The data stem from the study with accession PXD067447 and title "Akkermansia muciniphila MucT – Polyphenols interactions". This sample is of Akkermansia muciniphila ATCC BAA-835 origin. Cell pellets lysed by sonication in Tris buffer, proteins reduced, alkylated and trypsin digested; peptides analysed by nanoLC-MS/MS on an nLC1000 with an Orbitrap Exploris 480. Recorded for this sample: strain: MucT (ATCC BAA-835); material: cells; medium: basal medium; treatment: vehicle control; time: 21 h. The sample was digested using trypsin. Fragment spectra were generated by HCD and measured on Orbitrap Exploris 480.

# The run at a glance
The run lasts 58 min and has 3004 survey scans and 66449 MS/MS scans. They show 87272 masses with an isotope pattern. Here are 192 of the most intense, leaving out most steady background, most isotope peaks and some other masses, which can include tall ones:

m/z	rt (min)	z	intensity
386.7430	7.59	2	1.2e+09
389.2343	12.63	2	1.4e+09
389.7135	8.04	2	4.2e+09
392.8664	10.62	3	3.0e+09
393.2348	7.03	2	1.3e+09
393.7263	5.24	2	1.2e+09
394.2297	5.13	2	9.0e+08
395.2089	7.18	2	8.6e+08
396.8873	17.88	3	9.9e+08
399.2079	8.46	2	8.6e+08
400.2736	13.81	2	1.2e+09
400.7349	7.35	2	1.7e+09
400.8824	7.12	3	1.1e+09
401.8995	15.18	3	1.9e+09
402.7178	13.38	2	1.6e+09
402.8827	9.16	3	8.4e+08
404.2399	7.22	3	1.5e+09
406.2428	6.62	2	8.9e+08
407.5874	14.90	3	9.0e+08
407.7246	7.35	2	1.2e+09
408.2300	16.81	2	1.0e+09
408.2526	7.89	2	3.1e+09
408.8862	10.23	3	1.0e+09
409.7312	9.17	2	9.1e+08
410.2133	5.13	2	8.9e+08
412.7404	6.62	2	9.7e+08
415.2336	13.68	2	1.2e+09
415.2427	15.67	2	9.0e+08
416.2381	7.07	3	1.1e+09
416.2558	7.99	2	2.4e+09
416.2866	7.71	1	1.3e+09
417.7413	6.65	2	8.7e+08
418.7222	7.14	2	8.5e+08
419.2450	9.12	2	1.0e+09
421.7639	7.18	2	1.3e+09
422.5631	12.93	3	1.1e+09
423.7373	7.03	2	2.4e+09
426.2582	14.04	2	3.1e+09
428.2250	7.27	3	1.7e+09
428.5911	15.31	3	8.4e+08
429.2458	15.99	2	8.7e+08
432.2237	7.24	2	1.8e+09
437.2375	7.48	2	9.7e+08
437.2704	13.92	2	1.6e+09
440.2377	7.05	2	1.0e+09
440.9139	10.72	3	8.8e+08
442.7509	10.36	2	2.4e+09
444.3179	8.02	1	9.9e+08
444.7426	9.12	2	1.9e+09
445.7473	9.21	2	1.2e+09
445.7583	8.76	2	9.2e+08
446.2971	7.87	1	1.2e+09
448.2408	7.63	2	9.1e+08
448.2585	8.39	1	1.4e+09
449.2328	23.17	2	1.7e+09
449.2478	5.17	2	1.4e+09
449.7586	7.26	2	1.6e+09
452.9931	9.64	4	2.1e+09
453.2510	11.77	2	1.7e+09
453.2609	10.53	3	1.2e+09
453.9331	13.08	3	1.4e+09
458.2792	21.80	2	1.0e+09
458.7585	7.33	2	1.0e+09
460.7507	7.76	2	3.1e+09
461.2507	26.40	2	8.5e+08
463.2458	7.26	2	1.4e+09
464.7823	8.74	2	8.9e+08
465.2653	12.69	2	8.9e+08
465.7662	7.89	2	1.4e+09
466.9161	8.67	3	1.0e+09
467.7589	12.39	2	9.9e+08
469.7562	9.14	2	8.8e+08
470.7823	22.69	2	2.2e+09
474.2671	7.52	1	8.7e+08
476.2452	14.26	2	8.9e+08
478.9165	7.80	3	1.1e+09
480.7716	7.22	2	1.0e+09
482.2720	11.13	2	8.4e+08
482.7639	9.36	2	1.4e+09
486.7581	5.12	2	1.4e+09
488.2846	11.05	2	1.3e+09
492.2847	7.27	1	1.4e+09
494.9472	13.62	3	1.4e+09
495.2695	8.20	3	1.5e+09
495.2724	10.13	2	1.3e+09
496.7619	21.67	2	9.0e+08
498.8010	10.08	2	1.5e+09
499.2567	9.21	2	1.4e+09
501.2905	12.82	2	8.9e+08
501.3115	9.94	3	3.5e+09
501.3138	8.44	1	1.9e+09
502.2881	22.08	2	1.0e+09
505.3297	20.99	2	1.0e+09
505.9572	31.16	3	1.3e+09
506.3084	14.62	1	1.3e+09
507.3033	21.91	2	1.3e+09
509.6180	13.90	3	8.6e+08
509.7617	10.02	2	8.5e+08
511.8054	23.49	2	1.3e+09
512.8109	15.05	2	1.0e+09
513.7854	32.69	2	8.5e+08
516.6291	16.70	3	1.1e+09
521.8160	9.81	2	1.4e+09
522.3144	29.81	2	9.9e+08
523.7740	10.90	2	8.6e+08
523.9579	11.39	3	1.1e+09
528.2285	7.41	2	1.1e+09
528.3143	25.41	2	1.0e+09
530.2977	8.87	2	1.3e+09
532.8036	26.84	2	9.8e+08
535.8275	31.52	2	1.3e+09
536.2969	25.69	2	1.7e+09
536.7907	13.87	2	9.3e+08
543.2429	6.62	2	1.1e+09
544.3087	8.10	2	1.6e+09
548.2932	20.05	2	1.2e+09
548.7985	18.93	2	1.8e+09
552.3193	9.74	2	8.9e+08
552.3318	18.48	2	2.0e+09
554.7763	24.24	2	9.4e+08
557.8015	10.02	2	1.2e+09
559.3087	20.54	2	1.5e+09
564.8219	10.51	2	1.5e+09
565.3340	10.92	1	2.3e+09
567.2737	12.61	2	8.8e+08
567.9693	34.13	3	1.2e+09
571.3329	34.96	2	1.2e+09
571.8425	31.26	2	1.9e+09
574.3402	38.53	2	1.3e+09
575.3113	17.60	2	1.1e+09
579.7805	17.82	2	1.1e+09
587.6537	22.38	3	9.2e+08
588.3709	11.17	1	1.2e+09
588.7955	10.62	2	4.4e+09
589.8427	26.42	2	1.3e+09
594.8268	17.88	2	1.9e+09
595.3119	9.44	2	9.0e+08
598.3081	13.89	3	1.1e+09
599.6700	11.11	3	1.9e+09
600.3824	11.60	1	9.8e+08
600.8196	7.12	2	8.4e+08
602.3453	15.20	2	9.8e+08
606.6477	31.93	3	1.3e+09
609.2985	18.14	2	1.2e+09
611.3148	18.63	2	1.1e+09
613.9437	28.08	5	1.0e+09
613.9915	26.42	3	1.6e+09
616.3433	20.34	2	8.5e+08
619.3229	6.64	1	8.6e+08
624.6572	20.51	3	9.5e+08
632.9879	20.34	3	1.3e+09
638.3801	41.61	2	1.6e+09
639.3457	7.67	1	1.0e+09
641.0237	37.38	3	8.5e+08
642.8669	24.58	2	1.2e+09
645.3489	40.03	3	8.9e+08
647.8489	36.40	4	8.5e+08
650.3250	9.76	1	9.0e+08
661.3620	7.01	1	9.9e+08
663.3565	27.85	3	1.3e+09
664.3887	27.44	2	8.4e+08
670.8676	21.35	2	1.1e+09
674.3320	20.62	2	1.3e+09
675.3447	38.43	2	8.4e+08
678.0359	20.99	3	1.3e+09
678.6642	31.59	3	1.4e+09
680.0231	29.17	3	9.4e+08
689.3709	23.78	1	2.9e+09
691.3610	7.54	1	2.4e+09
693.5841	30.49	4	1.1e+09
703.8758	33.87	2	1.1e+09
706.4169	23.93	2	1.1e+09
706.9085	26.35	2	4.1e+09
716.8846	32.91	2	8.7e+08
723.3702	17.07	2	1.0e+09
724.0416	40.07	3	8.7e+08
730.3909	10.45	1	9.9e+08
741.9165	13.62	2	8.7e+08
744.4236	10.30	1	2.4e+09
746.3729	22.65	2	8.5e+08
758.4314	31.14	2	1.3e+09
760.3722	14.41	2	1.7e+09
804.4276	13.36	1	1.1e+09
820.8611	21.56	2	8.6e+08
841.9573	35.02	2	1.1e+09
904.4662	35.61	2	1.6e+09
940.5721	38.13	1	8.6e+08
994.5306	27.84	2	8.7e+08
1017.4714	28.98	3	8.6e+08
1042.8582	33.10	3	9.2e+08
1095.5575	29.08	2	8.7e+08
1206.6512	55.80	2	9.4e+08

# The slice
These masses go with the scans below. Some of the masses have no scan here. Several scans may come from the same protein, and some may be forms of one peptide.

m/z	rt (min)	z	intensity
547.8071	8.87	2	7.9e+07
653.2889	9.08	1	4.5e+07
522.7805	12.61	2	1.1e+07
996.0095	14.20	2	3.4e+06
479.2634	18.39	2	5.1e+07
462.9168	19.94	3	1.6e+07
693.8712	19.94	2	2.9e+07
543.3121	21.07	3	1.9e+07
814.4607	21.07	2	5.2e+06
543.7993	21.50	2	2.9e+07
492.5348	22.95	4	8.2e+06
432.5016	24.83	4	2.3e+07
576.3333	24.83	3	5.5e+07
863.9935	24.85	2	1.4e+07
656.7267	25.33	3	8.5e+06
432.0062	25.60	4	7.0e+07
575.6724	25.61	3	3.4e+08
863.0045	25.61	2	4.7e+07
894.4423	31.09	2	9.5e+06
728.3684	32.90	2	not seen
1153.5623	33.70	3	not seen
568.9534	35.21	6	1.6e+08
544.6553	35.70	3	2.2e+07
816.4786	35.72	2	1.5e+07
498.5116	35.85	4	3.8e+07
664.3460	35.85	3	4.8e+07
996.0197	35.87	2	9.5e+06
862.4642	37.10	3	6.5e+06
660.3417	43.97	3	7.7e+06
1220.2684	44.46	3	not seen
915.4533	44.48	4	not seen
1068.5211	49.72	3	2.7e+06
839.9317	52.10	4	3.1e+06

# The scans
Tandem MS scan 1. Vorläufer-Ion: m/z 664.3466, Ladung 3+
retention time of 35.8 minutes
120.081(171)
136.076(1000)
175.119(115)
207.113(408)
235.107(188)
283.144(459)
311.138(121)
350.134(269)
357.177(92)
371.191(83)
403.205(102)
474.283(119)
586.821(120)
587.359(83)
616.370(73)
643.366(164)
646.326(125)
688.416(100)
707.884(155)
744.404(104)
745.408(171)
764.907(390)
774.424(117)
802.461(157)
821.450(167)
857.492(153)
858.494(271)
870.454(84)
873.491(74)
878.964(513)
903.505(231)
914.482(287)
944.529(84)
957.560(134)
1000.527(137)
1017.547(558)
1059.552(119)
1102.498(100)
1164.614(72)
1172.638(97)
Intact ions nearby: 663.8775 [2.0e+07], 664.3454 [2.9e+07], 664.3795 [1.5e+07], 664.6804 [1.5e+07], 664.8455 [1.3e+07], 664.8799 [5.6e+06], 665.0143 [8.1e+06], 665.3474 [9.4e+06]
Match: YADLNELLDAVKKDNGGR
Reliability: very strong
Not ruled out: none
Source protein: Alcohol dehydrogenase zinc-binding domain protein (Amuc_2116, B2UPP7)
Annotation:
175.119: y1
403.205: y4
646.326: y6
774.424: y7
873.491: y8
944.529: y9
1059.552: y10
1172.638: y11
586.821: y11^2
643.366: y12^2
707.884: y13^2
764.907: y14^2
821.450: y15^2
878.964: y16^2
914.482: y17^2
235.107: b2
350.134: b3
870.454: y16-NH3^2
207.113: a2
357.177: int(LNE)
136.076: immonium Y
Another precursor seems to contribute: YFNTNTLWIR/2 at m/z 664.34, with b2 311.138, y3 474.283, y5 688.416, y6 802.461, y7 903.505, y8 1017.547, y9 1164.614

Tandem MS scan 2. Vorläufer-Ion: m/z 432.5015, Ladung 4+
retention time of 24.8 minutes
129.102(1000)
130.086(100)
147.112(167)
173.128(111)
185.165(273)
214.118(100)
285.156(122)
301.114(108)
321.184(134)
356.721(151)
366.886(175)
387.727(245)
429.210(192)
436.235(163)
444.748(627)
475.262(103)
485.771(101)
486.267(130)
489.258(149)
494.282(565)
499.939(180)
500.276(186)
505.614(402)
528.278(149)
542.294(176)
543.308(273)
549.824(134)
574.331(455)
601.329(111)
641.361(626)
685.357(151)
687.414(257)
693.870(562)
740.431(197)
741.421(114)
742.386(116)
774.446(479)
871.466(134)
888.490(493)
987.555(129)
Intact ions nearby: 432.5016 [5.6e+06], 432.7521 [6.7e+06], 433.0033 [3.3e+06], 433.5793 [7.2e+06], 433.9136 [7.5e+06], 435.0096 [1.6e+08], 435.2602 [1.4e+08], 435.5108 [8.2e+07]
Match: VLKGQDVVNSIVRGDK
Reliability: very strong
Not ruled out: none
Source protein: Peptidyl-prolyl cis-trans isomerase (Amuc_0949, B2UQP6)
Annotation:
147.112: y1
475.262: y4
574.331: y5
687.414: y6
774.446: y7
387.727: y7^2
888.490: y8
444.748: y8^2
987.555: y9
494.282: y9^2
601.329: y11^2
693.870: y13^2
505.614: y14^3
543.308: y15^3
641.361: b6
321.184: b6^2
740.431: b7
129.102: y1-H2O
130.086: y1-NH3
871.466: y8-NH3
436.235: y8-NH3^2
485.771: y9-NH3^2
685.357: y13-NH3^2
185.165: a2
214.118: int(VN)
301.114: int(GQD)
429.210: int(KGQD)

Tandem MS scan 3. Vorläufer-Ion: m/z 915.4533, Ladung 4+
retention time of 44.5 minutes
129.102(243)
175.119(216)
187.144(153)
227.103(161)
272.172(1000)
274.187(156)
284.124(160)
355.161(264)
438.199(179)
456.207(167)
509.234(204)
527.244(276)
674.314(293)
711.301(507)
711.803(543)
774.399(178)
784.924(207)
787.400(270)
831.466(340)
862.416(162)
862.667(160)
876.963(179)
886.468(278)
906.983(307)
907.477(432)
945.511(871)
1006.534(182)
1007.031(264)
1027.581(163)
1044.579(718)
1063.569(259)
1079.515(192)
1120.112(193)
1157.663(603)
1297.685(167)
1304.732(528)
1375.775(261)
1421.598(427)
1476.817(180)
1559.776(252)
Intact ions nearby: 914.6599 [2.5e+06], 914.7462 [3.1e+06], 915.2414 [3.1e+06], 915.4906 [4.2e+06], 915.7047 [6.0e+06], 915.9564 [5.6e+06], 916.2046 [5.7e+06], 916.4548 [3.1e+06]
Match: NITKDTAGNPVALGDKIVTCIIPCGTCDACLNTPAR
Reliability: weak
Not ruled out: none
Source protein: Alcohol dehydrogenase zinc-binding domain protein (Amuc_2116, B2UPP7), if the peptide is right
Annotation:
175.119: y1
774.399: y7
1421.598: y14
711.301: y14^2
1006.534: b20^2
711.803: y14^2 isotope
1007.031: b20^2 isotope

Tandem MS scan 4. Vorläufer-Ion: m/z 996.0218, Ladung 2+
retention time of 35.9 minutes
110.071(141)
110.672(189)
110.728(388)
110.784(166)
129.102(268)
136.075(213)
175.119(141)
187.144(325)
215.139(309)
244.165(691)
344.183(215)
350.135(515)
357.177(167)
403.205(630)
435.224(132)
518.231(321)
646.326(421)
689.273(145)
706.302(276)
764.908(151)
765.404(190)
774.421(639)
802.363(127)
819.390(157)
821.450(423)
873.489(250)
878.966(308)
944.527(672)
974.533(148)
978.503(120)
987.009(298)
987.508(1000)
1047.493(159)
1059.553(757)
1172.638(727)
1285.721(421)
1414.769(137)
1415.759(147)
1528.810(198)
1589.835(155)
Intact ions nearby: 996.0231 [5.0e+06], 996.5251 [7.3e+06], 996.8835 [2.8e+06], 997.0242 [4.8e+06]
Same neutral mass as scan 1, at another charge and at about the same time. Shared peaks include scan 1's y7, y8, y9, y10, y11, y14^2, y15^2 and y16^2.
Match: YADLNELLDAVKKDNGGR
Reliability: strong
Not ruled out: none
Source protein: Alcohol dehydrogenase zinc-binding domain protein (Amuc_2116, B2UPP7)
Annotation:
175.119: y1
403.205: y4
518.231: y5
646.326: y6
774.421: y7
873.489: y8
944.527: y9
1059.553: y10
1172.638: y11
1285.721: y12
1414.769: y13
1528.810: y14
764.908: y14^2
821.450: y15^2
878.966: y16^2
350.135: b3
706.302: b6
819.390: b7
1047.493: b9
689.273: b6-NH3
802.363: b7-NH3
987.009: p-H2O^2
987.508: p-NH3^2
357.177: int(LNE)
136.075: immonium Y
765.404: y14^2 isotope

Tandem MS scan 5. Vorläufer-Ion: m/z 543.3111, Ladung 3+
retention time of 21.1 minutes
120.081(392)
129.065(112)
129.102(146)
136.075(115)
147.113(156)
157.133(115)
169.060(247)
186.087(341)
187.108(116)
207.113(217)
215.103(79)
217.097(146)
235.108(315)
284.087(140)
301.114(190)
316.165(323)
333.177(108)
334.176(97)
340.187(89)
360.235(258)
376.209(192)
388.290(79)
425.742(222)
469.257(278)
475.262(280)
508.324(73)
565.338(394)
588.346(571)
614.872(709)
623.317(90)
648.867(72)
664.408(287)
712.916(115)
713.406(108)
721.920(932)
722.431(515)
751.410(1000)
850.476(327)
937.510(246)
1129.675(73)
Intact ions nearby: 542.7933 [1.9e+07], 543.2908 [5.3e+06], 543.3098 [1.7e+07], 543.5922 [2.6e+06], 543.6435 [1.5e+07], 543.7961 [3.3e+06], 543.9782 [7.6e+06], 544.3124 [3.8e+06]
Match: GQDVVNSIVRGDKIK
Reliability: very strong
Not ruled out: none
Source protein: Peptidyl-prolyl cis-trans isomerase (Amuc_0949, B2UQP6)
Annotation:
147.113: y1
388.290: y3
1129.675: y10
565.338: y10^2
614.872: y11^2
664.408: y12^2
721.920: y13^2
186.087: b2
301.114: b3
129.102: y1-H2O
712.916: y13-H2O^2
713.406: y13-NH3^2
169.060: b2-NH3
284.087: b3-NH3
Another precursor seems to contribute: FSVYLDGRK/2 at m/z 542.79, with b2 235.108, b3 334.176, y3 360.235, y4 475.262, y5 588.346, y6 751.410, y7 850.476, y8 937.510

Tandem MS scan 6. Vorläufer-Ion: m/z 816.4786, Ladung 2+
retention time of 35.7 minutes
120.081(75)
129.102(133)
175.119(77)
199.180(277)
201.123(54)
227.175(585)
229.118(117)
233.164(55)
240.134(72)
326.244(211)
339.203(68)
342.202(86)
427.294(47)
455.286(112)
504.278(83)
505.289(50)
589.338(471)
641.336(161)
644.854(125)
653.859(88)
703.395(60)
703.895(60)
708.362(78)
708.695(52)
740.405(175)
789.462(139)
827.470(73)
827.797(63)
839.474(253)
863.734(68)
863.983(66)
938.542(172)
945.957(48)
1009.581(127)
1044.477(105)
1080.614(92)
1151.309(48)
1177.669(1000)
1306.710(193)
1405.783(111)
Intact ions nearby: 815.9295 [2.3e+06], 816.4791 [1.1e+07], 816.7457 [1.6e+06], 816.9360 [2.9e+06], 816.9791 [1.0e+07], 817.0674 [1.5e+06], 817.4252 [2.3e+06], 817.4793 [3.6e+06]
Match: ILVEPAAVVVHSLER
Reliability: very strong
Not ruled out: none
Source protein: Alcohol dehydrogenase zinc-binding domain protein (Amuc_2116, B2UPP7)
Annotation:
175.119: y1
504.278: y4
641.336: y5
740.405: y6
839.474: y7
938.542: y8
1009.581: y9
505.289: y9^2
1080.614: y10
1177.669: y11
589.338: y11^2
1306.710: y12
653.859: y12^2
1405.783: y13
703.395: y13^2
227.175: b2
326.244: b3
455.286: b4
644.854: y12-H2O^2
199.180: a2
427.294: a4
201.123: int(SL)
229.118: int(VE)
240.134: int(PAA)
339.203: int(PAAV)
342.202: int(LVE)
703.895: y13^2 isotope

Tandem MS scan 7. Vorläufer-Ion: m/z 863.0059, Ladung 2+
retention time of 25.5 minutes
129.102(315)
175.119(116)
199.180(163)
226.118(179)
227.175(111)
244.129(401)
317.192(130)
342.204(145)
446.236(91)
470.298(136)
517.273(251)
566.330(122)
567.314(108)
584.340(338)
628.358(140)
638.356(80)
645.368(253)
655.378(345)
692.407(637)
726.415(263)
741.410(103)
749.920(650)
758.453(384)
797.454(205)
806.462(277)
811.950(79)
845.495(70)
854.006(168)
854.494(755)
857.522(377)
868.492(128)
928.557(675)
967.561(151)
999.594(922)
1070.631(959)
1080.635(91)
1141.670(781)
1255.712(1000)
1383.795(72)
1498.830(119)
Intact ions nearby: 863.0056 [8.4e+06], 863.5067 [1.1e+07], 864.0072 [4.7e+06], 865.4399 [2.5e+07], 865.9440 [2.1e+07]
Match: ILDKNAAAAVLKAEAAR
Reliability: very strong
Not ruled out: none
Source protein: Peptidyl-prolyl cis-trans isomerase (Amuc_0949, B2UQP6)
Annotation:
175.119: y1
317.192: y3
446.236: y4
517.273: y5
645.368: y6
758.453: y7
857.522: y8
928.557: y9
999.594: y10
1070.631: y11
1141.670: y12
1255.712: y13
628.358: y13^2
1383.795: y14
692.407: y14^2
1498.830: y15
749.920: y15^2
806.462: y16^2
227.175: b2
342.204: b3
470.298: b4
584.340: b5
655.378: b6
726.415: b7
797.454: b8
868.492: b9
967.561: b10
1080.635: b11
741.410: y15-NH3^2
566.330: b5-H2O
567.314: b5-NH3
638.356: b6-NH3
199.180: a2
854.006: p-H2O^2
854.494: p-NH3^2
244.129: int(DK)

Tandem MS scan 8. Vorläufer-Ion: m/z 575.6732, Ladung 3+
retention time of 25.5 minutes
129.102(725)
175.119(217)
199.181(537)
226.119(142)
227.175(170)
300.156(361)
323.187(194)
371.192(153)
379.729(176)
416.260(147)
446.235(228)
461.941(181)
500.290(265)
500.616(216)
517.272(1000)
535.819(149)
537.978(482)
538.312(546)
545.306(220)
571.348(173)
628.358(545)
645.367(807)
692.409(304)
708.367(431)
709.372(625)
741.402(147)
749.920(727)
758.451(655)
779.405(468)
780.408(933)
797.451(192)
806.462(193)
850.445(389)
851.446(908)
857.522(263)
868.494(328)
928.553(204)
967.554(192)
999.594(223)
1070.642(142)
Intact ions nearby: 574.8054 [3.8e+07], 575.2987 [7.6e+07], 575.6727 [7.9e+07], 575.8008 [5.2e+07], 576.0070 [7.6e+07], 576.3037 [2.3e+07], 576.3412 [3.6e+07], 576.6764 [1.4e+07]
The same neutral mass as scan 7, at another charge and at about the same time. Recurring here: that scan's y7, y8, y9, y10, y13^2, y14^2, y15^2 and y16^2.
Match: ILDKNAAAAVLKAEAAR
Reliability: very strong
Not ruled out: none
Source protein: Peptidyl-prolyl cis-trans isomerase (Amuc_0949, B2UQP6)
Annotation:
175.119: y1
446.235: y4
517.272: y5
645.367: y6
323.187: y6^2
758.451: y7
379.729: y7^2
857.522: y8
928.553: y9
999.594: y10
535.819: y11^2
628.358: y13^2
692.409: y14^2
461.941: y14^3
749.920: y15^2
806.462: y16^2
537.978: y16^3
227.175: b2
797.451: b8
868.494: b9
967.554: b10
741.402: y15-NH3^2
199.181: a2
538.312: y16^3 isotope
Another precursor seems to contribute: ADIAAYEAAVR/2 at m/z 575.30, with b3 300.156, b4 371.192, y4 416.260, y5 545.306, y6 708.367, y7 779.405, y8 850.445

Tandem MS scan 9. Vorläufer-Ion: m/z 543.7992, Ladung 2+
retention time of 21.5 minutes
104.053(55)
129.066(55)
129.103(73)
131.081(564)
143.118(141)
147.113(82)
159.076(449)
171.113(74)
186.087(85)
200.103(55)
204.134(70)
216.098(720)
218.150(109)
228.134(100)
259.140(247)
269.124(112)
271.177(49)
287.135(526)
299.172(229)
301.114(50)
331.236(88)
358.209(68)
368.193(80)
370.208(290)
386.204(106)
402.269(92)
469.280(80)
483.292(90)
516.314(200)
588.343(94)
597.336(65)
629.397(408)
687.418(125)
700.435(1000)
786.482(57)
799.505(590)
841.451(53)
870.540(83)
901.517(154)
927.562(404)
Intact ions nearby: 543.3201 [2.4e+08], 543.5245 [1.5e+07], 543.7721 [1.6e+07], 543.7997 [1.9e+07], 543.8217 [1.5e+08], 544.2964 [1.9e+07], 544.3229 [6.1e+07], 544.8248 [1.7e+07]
Relative to scan 5, the neutral mass is about 541.33 Da lighter. The peaks in common include scan 5's b2 and b3. Moved by the same mass: that scan's y10 to 588.343 (y5 here).
Match: GQDVVNSIVR
Reliability: strong
Not ruled out: none
Source protein: Peptidyl-prolyl cis-trans isomerase (Amuc_0949, B2UQP6)
Annotation:
588.343: y5
687.418: y6
786.482: y7
901.517: y8
186.087: b2
301.114: b3
Another precursor seems to contribute: SAGAVAINAIAK/2 at m/z 543.32, with y1 147.113, b2 159.076, b3 216.098, y2 218.150, b4 287.135, y3 331.236, b5 386.204, y4 402.269, y5 516.314, y6 629.397, y7 700.435, y8 799.505, y9 870.540, y10 927.562

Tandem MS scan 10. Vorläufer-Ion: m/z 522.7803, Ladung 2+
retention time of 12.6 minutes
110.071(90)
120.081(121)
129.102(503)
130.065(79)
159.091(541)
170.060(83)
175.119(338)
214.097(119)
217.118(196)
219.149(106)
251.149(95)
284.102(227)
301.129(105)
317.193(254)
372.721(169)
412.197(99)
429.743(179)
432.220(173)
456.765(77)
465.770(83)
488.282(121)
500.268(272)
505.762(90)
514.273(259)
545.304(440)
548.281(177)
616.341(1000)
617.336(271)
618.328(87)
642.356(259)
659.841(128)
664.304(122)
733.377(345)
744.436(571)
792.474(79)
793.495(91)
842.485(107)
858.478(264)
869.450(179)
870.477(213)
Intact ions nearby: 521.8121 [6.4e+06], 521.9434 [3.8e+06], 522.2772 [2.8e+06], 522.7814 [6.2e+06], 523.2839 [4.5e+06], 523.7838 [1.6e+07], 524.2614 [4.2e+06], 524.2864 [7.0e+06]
Match: WNKALDAAR
Reliability: strong
Not ruled out: none
Source protein: Peptidyl-prolyl cis-trans isomerase (Amuc_0949, B2UQP6)
Annotation:
175.119: y1
317.193: y3
432.220: y4
545.304: y5
616.341: y6
744.436: y7
372.721: y7^2
858.478: y8
429.743: y8^2
301.129: b2
284.102: b2-NH3
412.197: b3-NH3
514.273: p-NH3^2
159.091: immonium W

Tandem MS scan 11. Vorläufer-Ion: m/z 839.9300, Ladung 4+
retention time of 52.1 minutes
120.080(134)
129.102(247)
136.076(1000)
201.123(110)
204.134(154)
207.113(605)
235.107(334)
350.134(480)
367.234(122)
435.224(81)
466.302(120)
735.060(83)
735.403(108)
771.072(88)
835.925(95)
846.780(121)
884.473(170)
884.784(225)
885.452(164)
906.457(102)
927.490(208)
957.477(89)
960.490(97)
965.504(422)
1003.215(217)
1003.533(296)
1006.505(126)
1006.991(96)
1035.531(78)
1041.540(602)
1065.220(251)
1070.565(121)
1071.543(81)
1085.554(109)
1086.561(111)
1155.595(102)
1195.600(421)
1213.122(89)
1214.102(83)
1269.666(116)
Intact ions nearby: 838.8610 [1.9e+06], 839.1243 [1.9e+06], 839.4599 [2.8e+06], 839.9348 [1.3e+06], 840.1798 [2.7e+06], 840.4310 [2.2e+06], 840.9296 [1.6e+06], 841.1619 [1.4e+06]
Relative to scan 1, the neutral mass is about 1365.67 Da heavier. Shared peaks include that scan's b2 and b3. Moved by the same mass, divided by the ion's charge: that scan's y11^2 to 1269.666 (y24^2 here).
Match: YADLNELLDAVKKDNGGRLADFVFQCTGVGK
Reliability: strong
Not ruled out: none
Source protein: Alcohol dehydrogenase zinc-binding domain protein (Amuc_2116, B2UPP7)
Annotation:
204.134: y2
1085.554: y10
1006.505: y19^2
1070.565: y20^2
1213.122: y23^2
1269.666: y24^2
846.780: y24^3
884.473: y25^3
927.490: y26^3
965.504: y27^3
1041.540: y29^3
1065.220: y30^3
235.107: b2
350.134: b3
129.102: y1-H2O
207.113: a2
120.080: immonium F
136.076: immonium Y
1086.561: y10 isotope

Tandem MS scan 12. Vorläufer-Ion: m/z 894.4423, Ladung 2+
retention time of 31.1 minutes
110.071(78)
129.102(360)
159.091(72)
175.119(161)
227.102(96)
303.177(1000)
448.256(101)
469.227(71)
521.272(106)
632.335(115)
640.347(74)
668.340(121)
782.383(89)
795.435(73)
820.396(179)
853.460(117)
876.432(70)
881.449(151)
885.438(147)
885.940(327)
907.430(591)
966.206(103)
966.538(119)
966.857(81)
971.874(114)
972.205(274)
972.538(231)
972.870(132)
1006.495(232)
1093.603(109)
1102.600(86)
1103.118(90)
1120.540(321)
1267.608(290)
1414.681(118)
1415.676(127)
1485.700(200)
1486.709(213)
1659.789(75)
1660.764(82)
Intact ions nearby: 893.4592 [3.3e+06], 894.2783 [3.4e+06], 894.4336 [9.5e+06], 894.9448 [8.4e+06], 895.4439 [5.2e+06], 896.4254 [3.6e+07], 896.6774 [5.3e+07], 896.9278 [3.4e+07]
Match: KGSTFFNVSGMTLDQR
Reliability: very strong
Not ruled out: none
Source protein: Alcohol dehydrogenase zinc-binding domain protein (Amuc_2116, B2UPP7)
Annotation:
175.119: y1
303.177: y2
632.335: y5
820.396: y7
907.430: y8
1006.495: y9
1120.540: y10
1267.608: y11
1414.681: y12
1659.789: y15
521.272: b5
668.340: b6
782.383: b7
881.449: b8
1485.700: b14
640.347: a6
853.460: a8
885.438: p-H2O^2
1415.676: y12 isotope
1486.709: b14 isotope

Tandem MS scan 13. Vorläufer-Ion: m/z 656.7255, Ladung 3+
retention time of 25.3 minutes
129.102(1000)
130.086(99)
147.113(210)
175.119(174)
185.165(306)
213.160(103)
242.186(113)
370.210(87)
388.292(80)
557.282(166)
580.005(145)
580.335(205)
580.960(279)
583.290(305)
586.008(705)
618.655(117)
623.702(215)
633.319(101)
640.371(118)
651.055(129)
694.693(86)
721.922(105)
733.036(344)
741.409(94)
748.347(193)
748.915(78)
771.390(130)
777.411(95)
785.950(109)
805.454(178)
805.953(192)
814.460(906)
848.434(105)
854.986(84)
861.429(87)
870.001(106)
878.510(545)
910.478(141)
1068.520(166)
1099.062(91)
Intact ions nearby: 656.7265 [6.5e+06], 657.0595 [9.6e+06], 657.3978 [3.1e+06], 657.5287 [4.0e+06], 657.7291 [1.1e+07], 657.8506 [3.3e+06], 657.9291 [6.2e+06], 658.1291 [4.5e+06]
Compared with scan 2, the neutral mass is about 241.18 Da heavier. Shared peaks include that scan's y1. Moved by the same mass, divided by the ion's charge: scan 2's y11^2 to 721.922 (y13^2 here), y13^2 to 814.460 (y15^2 here), y14^3 to 586.008 (y16^3 here), y15^3 to 623.702 (y17^3 here).
Match: VLKGQDVVNSIVRGDKIK
Reliability: strong
Not ruled out: none
Source protein: Peptidyl-prolyl cis-trans isomerase (Amuc_0949, B2UQP6)
Annotation:
147.113: y1
388.292: y3
721.922: y13^2
785.950: y14^2
814.460: y15^2
878.510: y16^2
586.008: y16^3
623.702: y17^3
213.160: b2
854.986: b16^2
129.102: y1-H2O
130.086: y1-NH3
242.186: y2-H2O
805.454: y15-H2O^2
805.953: y15-NH3^2
870.001: y16-NH3^2
185.165: a2
651.055: p-NH3^3

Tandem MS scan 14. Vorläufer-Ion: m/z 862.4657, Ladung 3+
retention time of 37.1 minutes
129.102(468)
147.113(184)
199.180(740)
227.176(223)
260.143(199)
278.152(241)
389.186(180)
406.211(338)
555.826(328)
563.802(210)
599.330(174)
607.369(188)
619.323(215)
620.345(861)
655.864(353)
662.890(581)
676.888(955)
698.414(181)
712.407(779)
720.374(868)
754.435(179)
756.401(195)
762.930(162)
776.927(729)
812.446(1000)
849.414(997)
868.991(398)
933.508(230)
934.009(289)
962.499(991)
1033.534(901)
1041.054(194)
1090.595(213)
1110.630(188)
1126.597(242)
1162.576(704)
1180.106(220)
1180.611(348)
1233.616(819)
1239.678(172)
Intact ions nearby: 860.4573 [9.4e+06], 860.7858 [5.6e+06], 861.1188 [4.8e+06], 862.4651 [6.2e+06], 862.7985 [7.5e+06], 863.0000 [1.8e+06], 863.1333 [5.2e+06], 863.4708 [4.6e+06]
Match: LISHRFKLDEIAEALETNVQMK
Reliability: very strong
Not ruled out: none
Source protein: Alcohol dehydrogenase zinc-binding domain protein (Amuc_2116, B2UPP7)
Annotation:
147.113: y1
278.152: y2
406.211: y3
619.323: y5
720.374: y6
849.414: y7
962.499: y8
1033.534: y9
1162.576: y10
1233.616: y11
1180.106: y20^2
227.176: b2
607.369: b5
754.435: b6
555.826: b9^2
1239.678: b10
620.345: b10^2
676.888: b11^2
712.407: b12^2
776.927: b13^2
812.446: b14^2
868.991: b15^2
933.508: b16^2
1041.054: b18^2
1090.595: b19^2
129.102: y1-H2O
260.143: y2-H2O
389.186: y3-NH3
199.180: a2
934.009: b16^2 isotope
1180.611: y20^2 isotope

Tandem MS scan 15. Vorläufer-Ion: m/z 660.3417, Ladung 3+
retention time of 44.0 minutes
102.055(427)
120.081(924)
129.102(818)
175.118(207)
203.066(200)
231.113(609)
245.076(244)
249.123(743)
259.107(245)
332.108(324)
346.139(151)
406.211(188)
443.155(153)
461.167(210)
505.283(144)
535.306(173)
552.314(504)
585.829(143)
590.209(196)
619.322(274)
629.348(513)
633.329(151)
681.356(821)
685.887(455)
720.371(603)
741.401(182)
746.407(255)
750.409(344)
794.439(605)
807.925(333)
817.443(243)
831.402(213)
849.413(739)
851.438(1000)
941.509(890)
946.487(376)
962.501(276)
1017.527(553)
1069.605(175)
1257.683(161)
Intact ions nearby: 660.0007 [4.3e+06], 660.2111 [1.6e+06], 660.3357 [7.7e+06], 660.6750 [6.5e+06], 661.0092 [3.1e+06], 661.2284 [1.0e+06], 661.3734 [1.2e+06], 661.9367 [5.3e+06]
Compared with scan 14, this peptide measures about 606.37 Da lighter. Shared peaks include that scan's y3, y5, y6, y7 and y8.
Match: FKLDEIAEALETNVQMK
Reliability: very strong
Not ruled out: none
Source protein: Alcohol dehydrogenase zinc-binding domain protein (Amuc_2116, B2UPP7)
Annotation:
406.211: y3
505.283: y4
619.322: y5
720.371: y6
849.413: y7
962.501: y8
633.329: b5
746.407: b6
817.443: b7
946.487: b8
1017.527: b9
851.438: b15^2
129.102: y1-H2O
831.402: y7-H2O
102.055: immonium E
120.081: immonium F
Another precursor seems to contribute: EFSDELSTKFLETYLR/3 at m/z 660.00, with y1 175.118, y4 552.314, y5 681.356, y6 794.439, y7 941.509, y8 1069.605, y10 1257.683

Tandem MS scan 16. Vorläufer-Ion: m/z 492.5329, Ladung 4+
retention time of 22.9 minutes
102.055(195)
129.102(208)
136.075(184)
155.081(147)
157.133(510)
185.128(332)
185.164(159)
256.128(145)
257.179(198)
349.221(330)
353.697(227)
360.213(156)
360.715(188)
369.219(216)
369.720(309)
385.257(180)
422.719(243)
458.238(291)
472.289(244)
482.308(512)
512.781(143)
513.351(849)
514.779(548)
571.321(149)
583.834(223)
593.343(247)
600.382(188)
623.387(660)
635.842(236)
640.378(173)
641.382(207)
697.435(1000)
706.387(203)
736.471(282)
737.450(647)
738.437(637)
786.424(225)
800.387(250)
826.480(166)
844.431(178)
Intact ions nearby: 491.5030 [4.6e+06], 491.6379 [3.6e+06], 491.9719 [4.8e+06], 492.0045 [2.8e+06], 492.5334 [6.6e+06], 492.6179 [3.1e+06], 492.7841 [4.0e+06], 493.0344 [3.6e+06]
Match: unknown
Several fragments fit a peptide of similar m/z: KPVVGAAIPGTPLPR/3 at m/z 491.64, with y3 385.257, y4 482.308, b7 623.387, y6 640.378, b8 736.471

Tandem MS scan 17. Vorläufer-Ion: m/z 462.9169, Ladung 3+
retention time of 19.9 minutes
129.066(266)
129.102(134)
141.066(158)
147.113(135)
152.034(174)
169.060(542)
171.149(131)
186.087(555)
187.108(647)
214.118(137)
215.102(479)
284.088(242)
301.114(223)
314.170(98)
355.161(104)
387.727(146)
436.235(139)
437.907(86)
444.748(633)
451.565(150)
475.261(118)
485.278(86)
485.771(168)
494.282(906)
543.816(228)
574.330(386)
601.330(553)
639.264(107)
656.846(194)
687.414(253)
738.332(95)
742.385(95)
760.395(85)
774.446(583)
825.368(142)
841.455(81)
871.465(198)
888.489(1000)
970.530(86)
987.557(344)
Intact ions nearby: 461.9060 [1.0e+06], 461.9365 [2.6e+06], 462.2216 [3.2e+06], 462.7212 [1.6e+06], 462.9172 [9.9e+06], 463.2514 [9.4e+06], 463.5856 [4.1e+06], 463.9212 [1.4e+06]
Against scan 5, the neutral mass is about 241.18 Da lighter. The peaks in common include scan 5's b2, b3 and y1. Shifted by that mass, divided by the ion's charge: that scan's y10 to 888.489 (y8 here), y10^2 to 444.748 (y8^2 here), y11^2 to 494.282 (y9^2 here), y12^2 to 543.816 (y10^2 here), y13^2 to 601.330 (y11^2 here).
Match: GQDVVNSIVRGDK
Reliability: very strong
Not ruled out: none
Source protein: Peptidyl-prolyl cis-trans isomerase (Amuc_0949, B2UQP6)
Annotation:
147.113: y1
475.261: y4
574.330: y5
687.414: y6
774.446: y7
387.727: y7^2
888.489: y8
444.748: y8^2
987.557: y9
494.282: y9^2
543.816: y10^2
601.330: y11^2
186.087: b2
301.114: b3
129.102: y1-H2O
871.465: y8-NH3
436.235: y8-NH3^2
970.530: y9-NH3
485.278: y9-H2O^2
485.771: y9-NH3^2
656.846: y12-NH3^2
169.060: b2-NH3
284.088: b3-NH3
187.108: int(DV-CO)
214.118: int(VN)
215.102: int(DV)
314.170: int(DVV)

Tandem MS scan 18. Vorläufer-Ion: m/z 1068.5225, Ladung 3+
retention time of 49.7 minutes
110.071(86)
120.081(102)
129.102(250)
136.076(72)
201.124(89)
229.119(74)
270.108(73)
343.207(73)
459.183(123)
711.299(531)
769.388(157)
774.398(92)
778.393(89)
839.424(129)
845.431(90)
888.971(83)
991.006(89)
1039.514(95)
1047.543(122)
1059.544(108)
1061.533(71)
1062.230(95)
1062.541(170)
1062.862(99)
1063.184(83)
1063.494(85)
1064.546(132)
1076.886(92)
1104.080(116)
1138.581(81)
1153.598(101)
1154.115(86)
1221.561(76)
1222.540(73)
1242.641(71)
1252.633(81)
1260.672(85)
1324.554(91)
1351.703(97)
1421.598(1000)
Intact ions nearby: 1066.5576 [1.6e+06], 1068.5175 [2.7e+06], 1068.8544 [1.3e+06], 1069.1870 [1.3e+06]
Match: DTAGNPVALGDKIVTCIIPCGTCDACLNTPAR as its M+1 isotope
Reliability: strong
Not ruled out: none
Source protein: Alcohol dehydrogenase zinc-binding domain protein (Amuc_2116, B2UPP7)
Annotation:
343.207: y3
774.398: y7
845.431: y8
1324.554: y13
1421.598: y14
711.299: y14^2
459.183: b5
839.424: b9
1252.633: b13
1351.703: b14
778.393: b16^2
270.108: b3-H2O
769.388: b16-H2O^2
1061.533: b22-H2O^2
201.124: int(VT)

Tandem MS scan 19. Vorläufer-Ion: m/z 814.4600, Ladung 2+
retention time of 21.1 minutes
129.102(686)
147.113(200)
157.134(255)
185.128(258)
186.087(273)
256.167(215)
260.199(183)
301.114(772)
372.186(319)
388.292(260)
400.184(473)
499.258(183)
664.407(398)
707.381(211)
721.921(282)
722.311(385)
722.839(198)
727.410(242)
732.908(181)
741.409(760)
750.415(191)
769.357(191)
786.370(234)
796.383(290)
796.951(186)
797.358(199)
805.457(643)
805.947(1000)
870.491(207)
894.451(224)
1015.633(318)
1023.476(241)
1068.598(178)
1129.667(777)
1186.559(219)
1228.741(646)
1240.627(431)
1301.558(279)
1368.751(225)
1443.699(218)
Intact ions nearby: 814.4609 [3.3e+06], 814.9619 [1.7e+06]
Same neutral mass as scan 5, in a different charge state and at about the same time. The peaks in common include that scan's b2, b3, y1, y3, y10, y12^2 and y13^2.
Match: GQDVVNSIVRGDKIK
Reliability: very strong
Not ruled out: none
Source protein: Peptidyl-prolyl cis-trans isomerase (Amuc_0949, B2UQP6)
Annotation:
147.113: y1
260.199: y2
388.292: y3
1015.633: y9
1129.667: y10
1228.741: y11
664.407: y12^2
721.921: y13^2
186.087: b2
301.114: b3
400.184: b4
1240.627: b12
741.409: b14^2
129.102: y1-H2O
796.383: b8-NH3
372.186: a4
805.457: p-H2O^2
805.947: p-NH3^2

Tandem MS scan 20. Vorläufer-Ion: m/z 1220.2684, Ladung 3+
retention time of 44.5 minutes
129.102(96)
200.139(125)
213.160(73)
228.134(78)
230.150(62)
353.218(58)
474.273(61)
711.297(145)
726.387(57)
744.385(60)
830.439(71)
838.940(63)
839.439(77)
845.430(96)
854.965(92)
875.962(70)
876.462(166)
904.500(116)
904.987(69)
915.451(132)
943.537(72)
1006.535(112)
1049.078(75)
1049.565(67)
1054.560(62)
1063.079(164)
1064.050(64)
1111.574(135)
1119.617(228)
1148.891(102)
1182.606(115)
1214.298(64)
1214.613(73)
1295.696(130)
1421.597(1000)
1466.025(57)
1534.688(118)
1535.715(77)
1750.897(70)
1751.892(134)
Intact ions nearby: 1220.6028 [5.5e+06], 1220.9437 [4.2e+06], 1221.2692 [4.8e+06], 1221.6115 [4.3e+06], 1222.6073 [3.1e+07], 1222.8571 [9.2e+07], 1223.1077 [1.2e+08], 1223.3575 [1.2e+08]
Match: NITKDTAGNPVALGDKIVTCIIPCGTCDACLNTPAR
Reliability: strong
Not ruled out: none
Source protein: Alcohol dehydrogenase zinc-binding domain protein (Amuc_2116, B2UPP7)
Annotation:
845.430: y8
1421.597: y14
711.297: y14^2
1534.688: y15
228.134: b2
744.385: b7
915.451: b9
1111.574: b11
1182.606: b12
1295.696: b13
854.965: b17^2
904.500: b18^2
1006.535: b20^2
1063.079: b21^2
1119.617: b22^2
726.387: b7-H2O
1054.560: b21-NH3^2
200.139: a2
1214.613: p-NH3^3
213.160: int(IV)
230.150: int(TK)

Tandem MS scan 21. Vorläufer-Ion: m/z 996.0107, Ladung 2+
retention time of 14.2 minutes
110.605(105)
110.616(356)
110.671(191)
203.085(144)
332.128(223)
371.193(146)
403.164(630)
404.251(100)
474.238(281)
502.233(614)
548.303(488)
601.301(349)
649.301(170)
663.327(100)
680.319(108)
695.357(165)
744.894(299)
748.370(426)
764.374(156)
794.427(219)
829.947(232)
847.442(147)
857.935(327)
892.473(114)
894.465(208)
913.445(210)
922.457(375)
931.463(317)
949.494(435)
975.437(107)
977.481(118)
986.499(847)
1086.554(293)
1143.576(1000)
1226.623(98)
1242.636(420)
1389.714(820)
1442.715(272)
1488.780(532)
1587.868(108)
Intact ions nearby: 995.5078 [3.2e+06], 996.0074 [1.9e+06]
Match: no confident match

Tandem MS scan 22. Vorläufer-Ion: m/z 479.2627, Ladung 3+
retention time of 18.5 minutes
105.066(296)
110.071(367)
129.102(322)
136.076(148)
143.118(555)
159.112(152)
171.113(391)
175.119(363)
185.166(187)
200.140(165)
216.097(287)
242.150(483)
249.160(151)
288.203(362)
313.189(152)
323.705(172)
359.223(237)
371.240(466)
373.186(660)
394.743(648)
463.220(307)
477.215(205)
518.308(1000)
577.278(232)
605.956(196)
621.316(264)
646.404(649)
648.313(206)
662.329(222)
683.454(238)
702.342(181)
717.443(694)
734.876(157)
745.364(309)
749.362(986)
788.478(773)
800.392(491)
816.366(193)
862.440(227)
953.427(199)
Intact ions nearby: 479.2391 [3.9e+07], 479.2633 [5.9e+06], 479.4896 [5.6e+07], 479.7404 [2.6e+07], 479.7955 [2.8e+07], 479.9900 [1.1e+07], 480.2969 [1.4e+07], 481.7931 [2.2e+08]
Match: TKEM(+15.99)AAAMGKLLR
Reliability: weak
Not ruled out: none
Source protein: Sulfatase (CXU22_07450, A0A2N8HDC1), if the peptide is right
Annotation:
175.119: y1
288.203: y2
717.443: y6
359.223: y6^2
788.478: y7
394.743: y7^2
Another precursor seems to contribute: GLAAKFPVR/2 at m/z 479.80, with b2 171.113, b3 242.150, b4 313.189, y3 371.240, y4 518.308, y5 646.404

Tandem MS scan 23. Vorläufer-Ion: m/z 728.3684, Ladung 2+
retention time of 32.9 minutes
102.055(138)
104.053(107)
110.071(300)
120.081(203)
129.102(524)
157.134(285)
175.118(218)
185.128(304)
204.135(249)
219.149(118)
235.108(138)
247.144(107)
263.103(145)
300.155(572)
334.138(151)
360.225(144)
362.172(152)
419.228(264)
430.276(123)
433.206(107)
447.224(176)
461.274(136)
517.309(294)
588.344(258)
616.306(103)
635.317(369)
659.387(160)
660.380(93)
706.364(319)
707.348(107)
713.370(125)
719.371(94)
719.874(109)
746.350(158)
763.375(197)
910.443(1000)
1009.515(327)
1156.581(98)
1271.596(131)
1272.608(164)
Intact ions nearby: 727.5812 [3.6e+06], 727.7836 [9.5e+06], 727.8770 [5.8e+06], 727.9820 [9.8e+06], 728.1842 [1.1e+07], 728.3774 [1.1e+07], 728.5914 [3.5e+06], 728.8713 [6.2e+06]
Match: LADFVFQC(+71.04)TGVGK
Reliability: strong
Not ruled out: none
Source protein: Alcohol dehydrogenase zinc-binding domain protein (Amuc_2116, B2UPP7)
Annotation:
204.135: y2
360.225: y4
461.274: y5
635.317: y6
763.375: y7
910.443: y8
1009.515: y9
1156.581: y10
1271.596: y11
185.128: b2
300.155: b3
447.224: b4
129.102: y1-H2O
746.350: y7-NH3
157.134: a2
419.228: a4
219.149: int(FV-CO)
235.108: int(DF-CO)
247.144: int(FV)
263.103: int(DF)
334.138: int(ADF)
362.172: int(DFV)
433.206: int(ADFV)
120.081: immonium F
1272.608: y11 isotope

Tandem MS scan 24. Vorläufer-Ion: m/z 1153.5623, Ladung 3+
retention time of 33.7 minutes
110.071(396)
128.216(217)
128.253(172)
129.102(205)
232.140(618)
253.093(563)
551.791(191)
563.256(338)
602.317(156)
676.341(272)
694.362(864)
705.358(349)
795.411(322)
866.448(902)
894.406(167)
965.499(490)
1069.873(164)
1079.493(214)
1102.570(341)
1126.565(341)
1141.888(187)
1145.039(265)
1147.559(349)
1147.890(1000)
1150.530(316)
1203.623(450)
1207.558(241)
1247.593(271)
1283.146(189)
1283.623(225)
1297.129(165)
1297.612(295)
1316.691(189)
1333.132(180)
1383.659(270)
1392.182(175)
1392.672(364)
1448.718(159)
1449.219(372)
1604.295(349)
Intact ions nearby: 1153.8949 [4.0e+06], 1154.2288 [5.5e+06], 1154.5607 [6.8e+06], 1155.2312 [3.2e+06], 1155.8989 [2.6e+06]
Match: HDGPGVLSMANAGPGTNGSQFFITHVATPHLDGR
Reliability: strong
Not ruled out: none
Source protein: Peptidyl-prolyl cis-trans isomerase (Amuc_0949, B2UQP6)
Annotation:
232.140: y2
694.362: y6
795.411: y7
866.448: y8
1102.570: y10
551.791: y10^2
1203.623: y11
602.317: y11^2
1316.691: y12
1126.565: y21^2
1283.146: y25^2
1392.182: y27^2
1448.718: y28^2
253.093: b2
563.256: b6
676.341: b7
894.406: b9
1079.493: b11
1150.530: b12
1207.558: b13
1247.593: b25^2
1297.129: b26^2
1383.659: y27-NH3^2
1147.559: p-H2O^3
1147.890: p-NH3^3
110.071: immonium H
1449.219: y28^2 isotope

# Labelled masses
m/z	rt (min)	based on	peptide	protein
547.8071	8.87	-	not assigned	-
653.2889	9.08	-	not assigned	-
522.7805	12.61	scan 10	WNKALDAAR	Peptidyl-prolyl cis-trans isomerase (B2UQP6)
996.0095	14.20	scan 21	not assigned	-
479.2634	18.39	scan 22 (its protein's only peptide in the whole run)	TKEM(+15.99)AAAMGKLLR (uncertain)	Sulfatase (A0A2N8HDC1), if the peptide is right (rests on one peptide)
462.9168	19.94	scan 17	GQDVVNSIVRGDK	Peptidyl-prolyl cis-trans isomerase (B2UQP6)
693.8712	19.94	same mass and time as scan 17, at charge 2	GQDVVNSIVRGDK	Peptidyl-prolyl cis-trans isomerase (B2UQP6)
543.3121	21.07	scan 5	GQDVVNSIVRGDKIK	Peptidyl-prolyl cis-trans isomerase (B2UQP6)
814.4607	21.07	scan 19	GQDVVNSIVRGDKIK	Peptidyl-prolyl cis-trans isomerase (B2UQP6)
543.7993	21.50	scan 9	GQDVVNSIVR	Peptidyl-prolyl cis-trans isomerase (B2UQP6)
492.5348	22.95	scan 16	not assigned	-
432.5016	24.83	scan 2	VLKGQDVVNSIVRGDK	Peptidyl-prolyl cis-trans isomerase (B2UQP6)
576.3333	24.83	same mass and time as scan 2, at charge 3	VLKGQDVVNSIVRGDK	Peptidyl-prolyl cis-trans isomerase (B2UQP6)
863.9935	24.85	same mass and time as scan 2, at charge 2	VLKGQDVVNSIVRGDK	Peptidyl-prolyl cis-trans isomerase (B2UQP6)
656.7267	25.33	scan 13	VLKGQDVVNSIVRGDKIK	Peptidyl-prolyl cis-trans isomerase (B2UQP6)
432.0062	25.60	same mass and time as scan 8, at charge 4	ILDKNAAAAVLKAEAAR	Peptidyl-prolyl cis-trans isomerase (B2UQP6)
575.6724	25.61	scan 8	ILDKNAAAAVLKAEAAR	Peptidyl-prolyl cis-trans isomerase (B2UQP6)
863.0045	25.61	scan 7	ILDKNAAAAVLKAEAAR	Peptidyl-prolyl cis-trans isomerase (B2UQP6)
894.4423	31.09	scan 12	KGSTFFNVSGMTLDQR	Alcohol dehydrogenase zinc-binding domain protein (B2UPP7)
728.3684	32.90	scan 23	LADFVFQC(+71.04)TGVGK	Alcohol dehydrogenase zinc-binding domain protein (B2UPP7)
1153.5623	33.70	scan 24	HDGPGVLSMANAGPGTNGSQFFITHVATPHLDGR	Peptidyl-prolyl cis-trans isomerase (B2UQP6)
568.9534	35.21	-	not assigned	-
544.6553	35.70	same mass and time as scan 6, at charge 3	ILVEPAAVVVHSLER	Alcohol dehydrogenase zinc-binding domain protein (B2UPP7)
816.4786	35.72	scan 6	ILVEPAAVVVHSLER	Alcohol dehydrogenase zinc-binding domain protein (B2UPP7)
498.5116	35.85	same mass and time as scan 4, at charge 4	YADLNELLDAVKKDNGGR	Alcohol dehydrogenase zinc-binding domain protein (B2UPP7)
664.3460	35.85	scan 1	YADLNELLDAVKKDNGGR	Alcohol dehydrogenase zinc-binding domain protein (B2UPP7)
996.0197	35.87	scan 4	YADLNELLDAVKKDNGGR	Alcohol dehydrogenase zinc-binding domain protein (B2UPP7)
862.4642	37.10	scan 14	LISHRFKLDEIAEALETNVQMK	Alcohol dehydrogenase zinc-binding domain protein (B2UPP7)
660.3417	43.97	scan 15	FKLDEIAEALETNVQMK	Alcohol dehydrogenase zinc-binding domain protein (B2UPP7)
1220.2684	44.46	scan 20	NITKDTAGNPVALGDKIVTCIIPCGTCDACLNTPAR	Alcohol dehydrogenase zinc-binding domain protein (B2UPP7)
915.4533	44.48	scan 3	NITKDTAGNPVALGDKIVTCIIPCGTCDACLNTPAR (uncertain)	Alcohol dehydrogenase zinc-binding domain protein (B2UPP7), if the peptide is right
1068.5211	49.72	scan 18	DTAGNPVALGDKIVTCIIPCGTCDACLNTPAR as its M+1 isotope	Alcohol dehydrogenase zinc-binding domain protein (B2UPP7)
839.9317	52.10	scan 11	YADLNELLDAVKKDNGGRLADFVFQCTGVGK	Alcohol dehydrogenase zinc-binding domain protein (B2UPP7)

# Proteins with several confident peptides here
- Scans 1, 4, 6, 11, 12, 14, 15, 18, 20 and 23: 9 peptides of Alcohol dehydrogenase zinc-binding domain protein (Amuc_2116, B2UPP7). These scans cover residues 74-109, 141-171, 235-265 and 338-359 of its 373 residues. Scan 3 may belong here too.
- Scans 2, 5, 7, 8, 9, 10, 13, 17, 19 and 24: 8 peptides of Peptidyl-prolyl cis-trans isomerase (Amuc_0949, B2UQP6). These scans cover residues 108-141, 148-165, 169-185 and 189-197 of its 197 residues.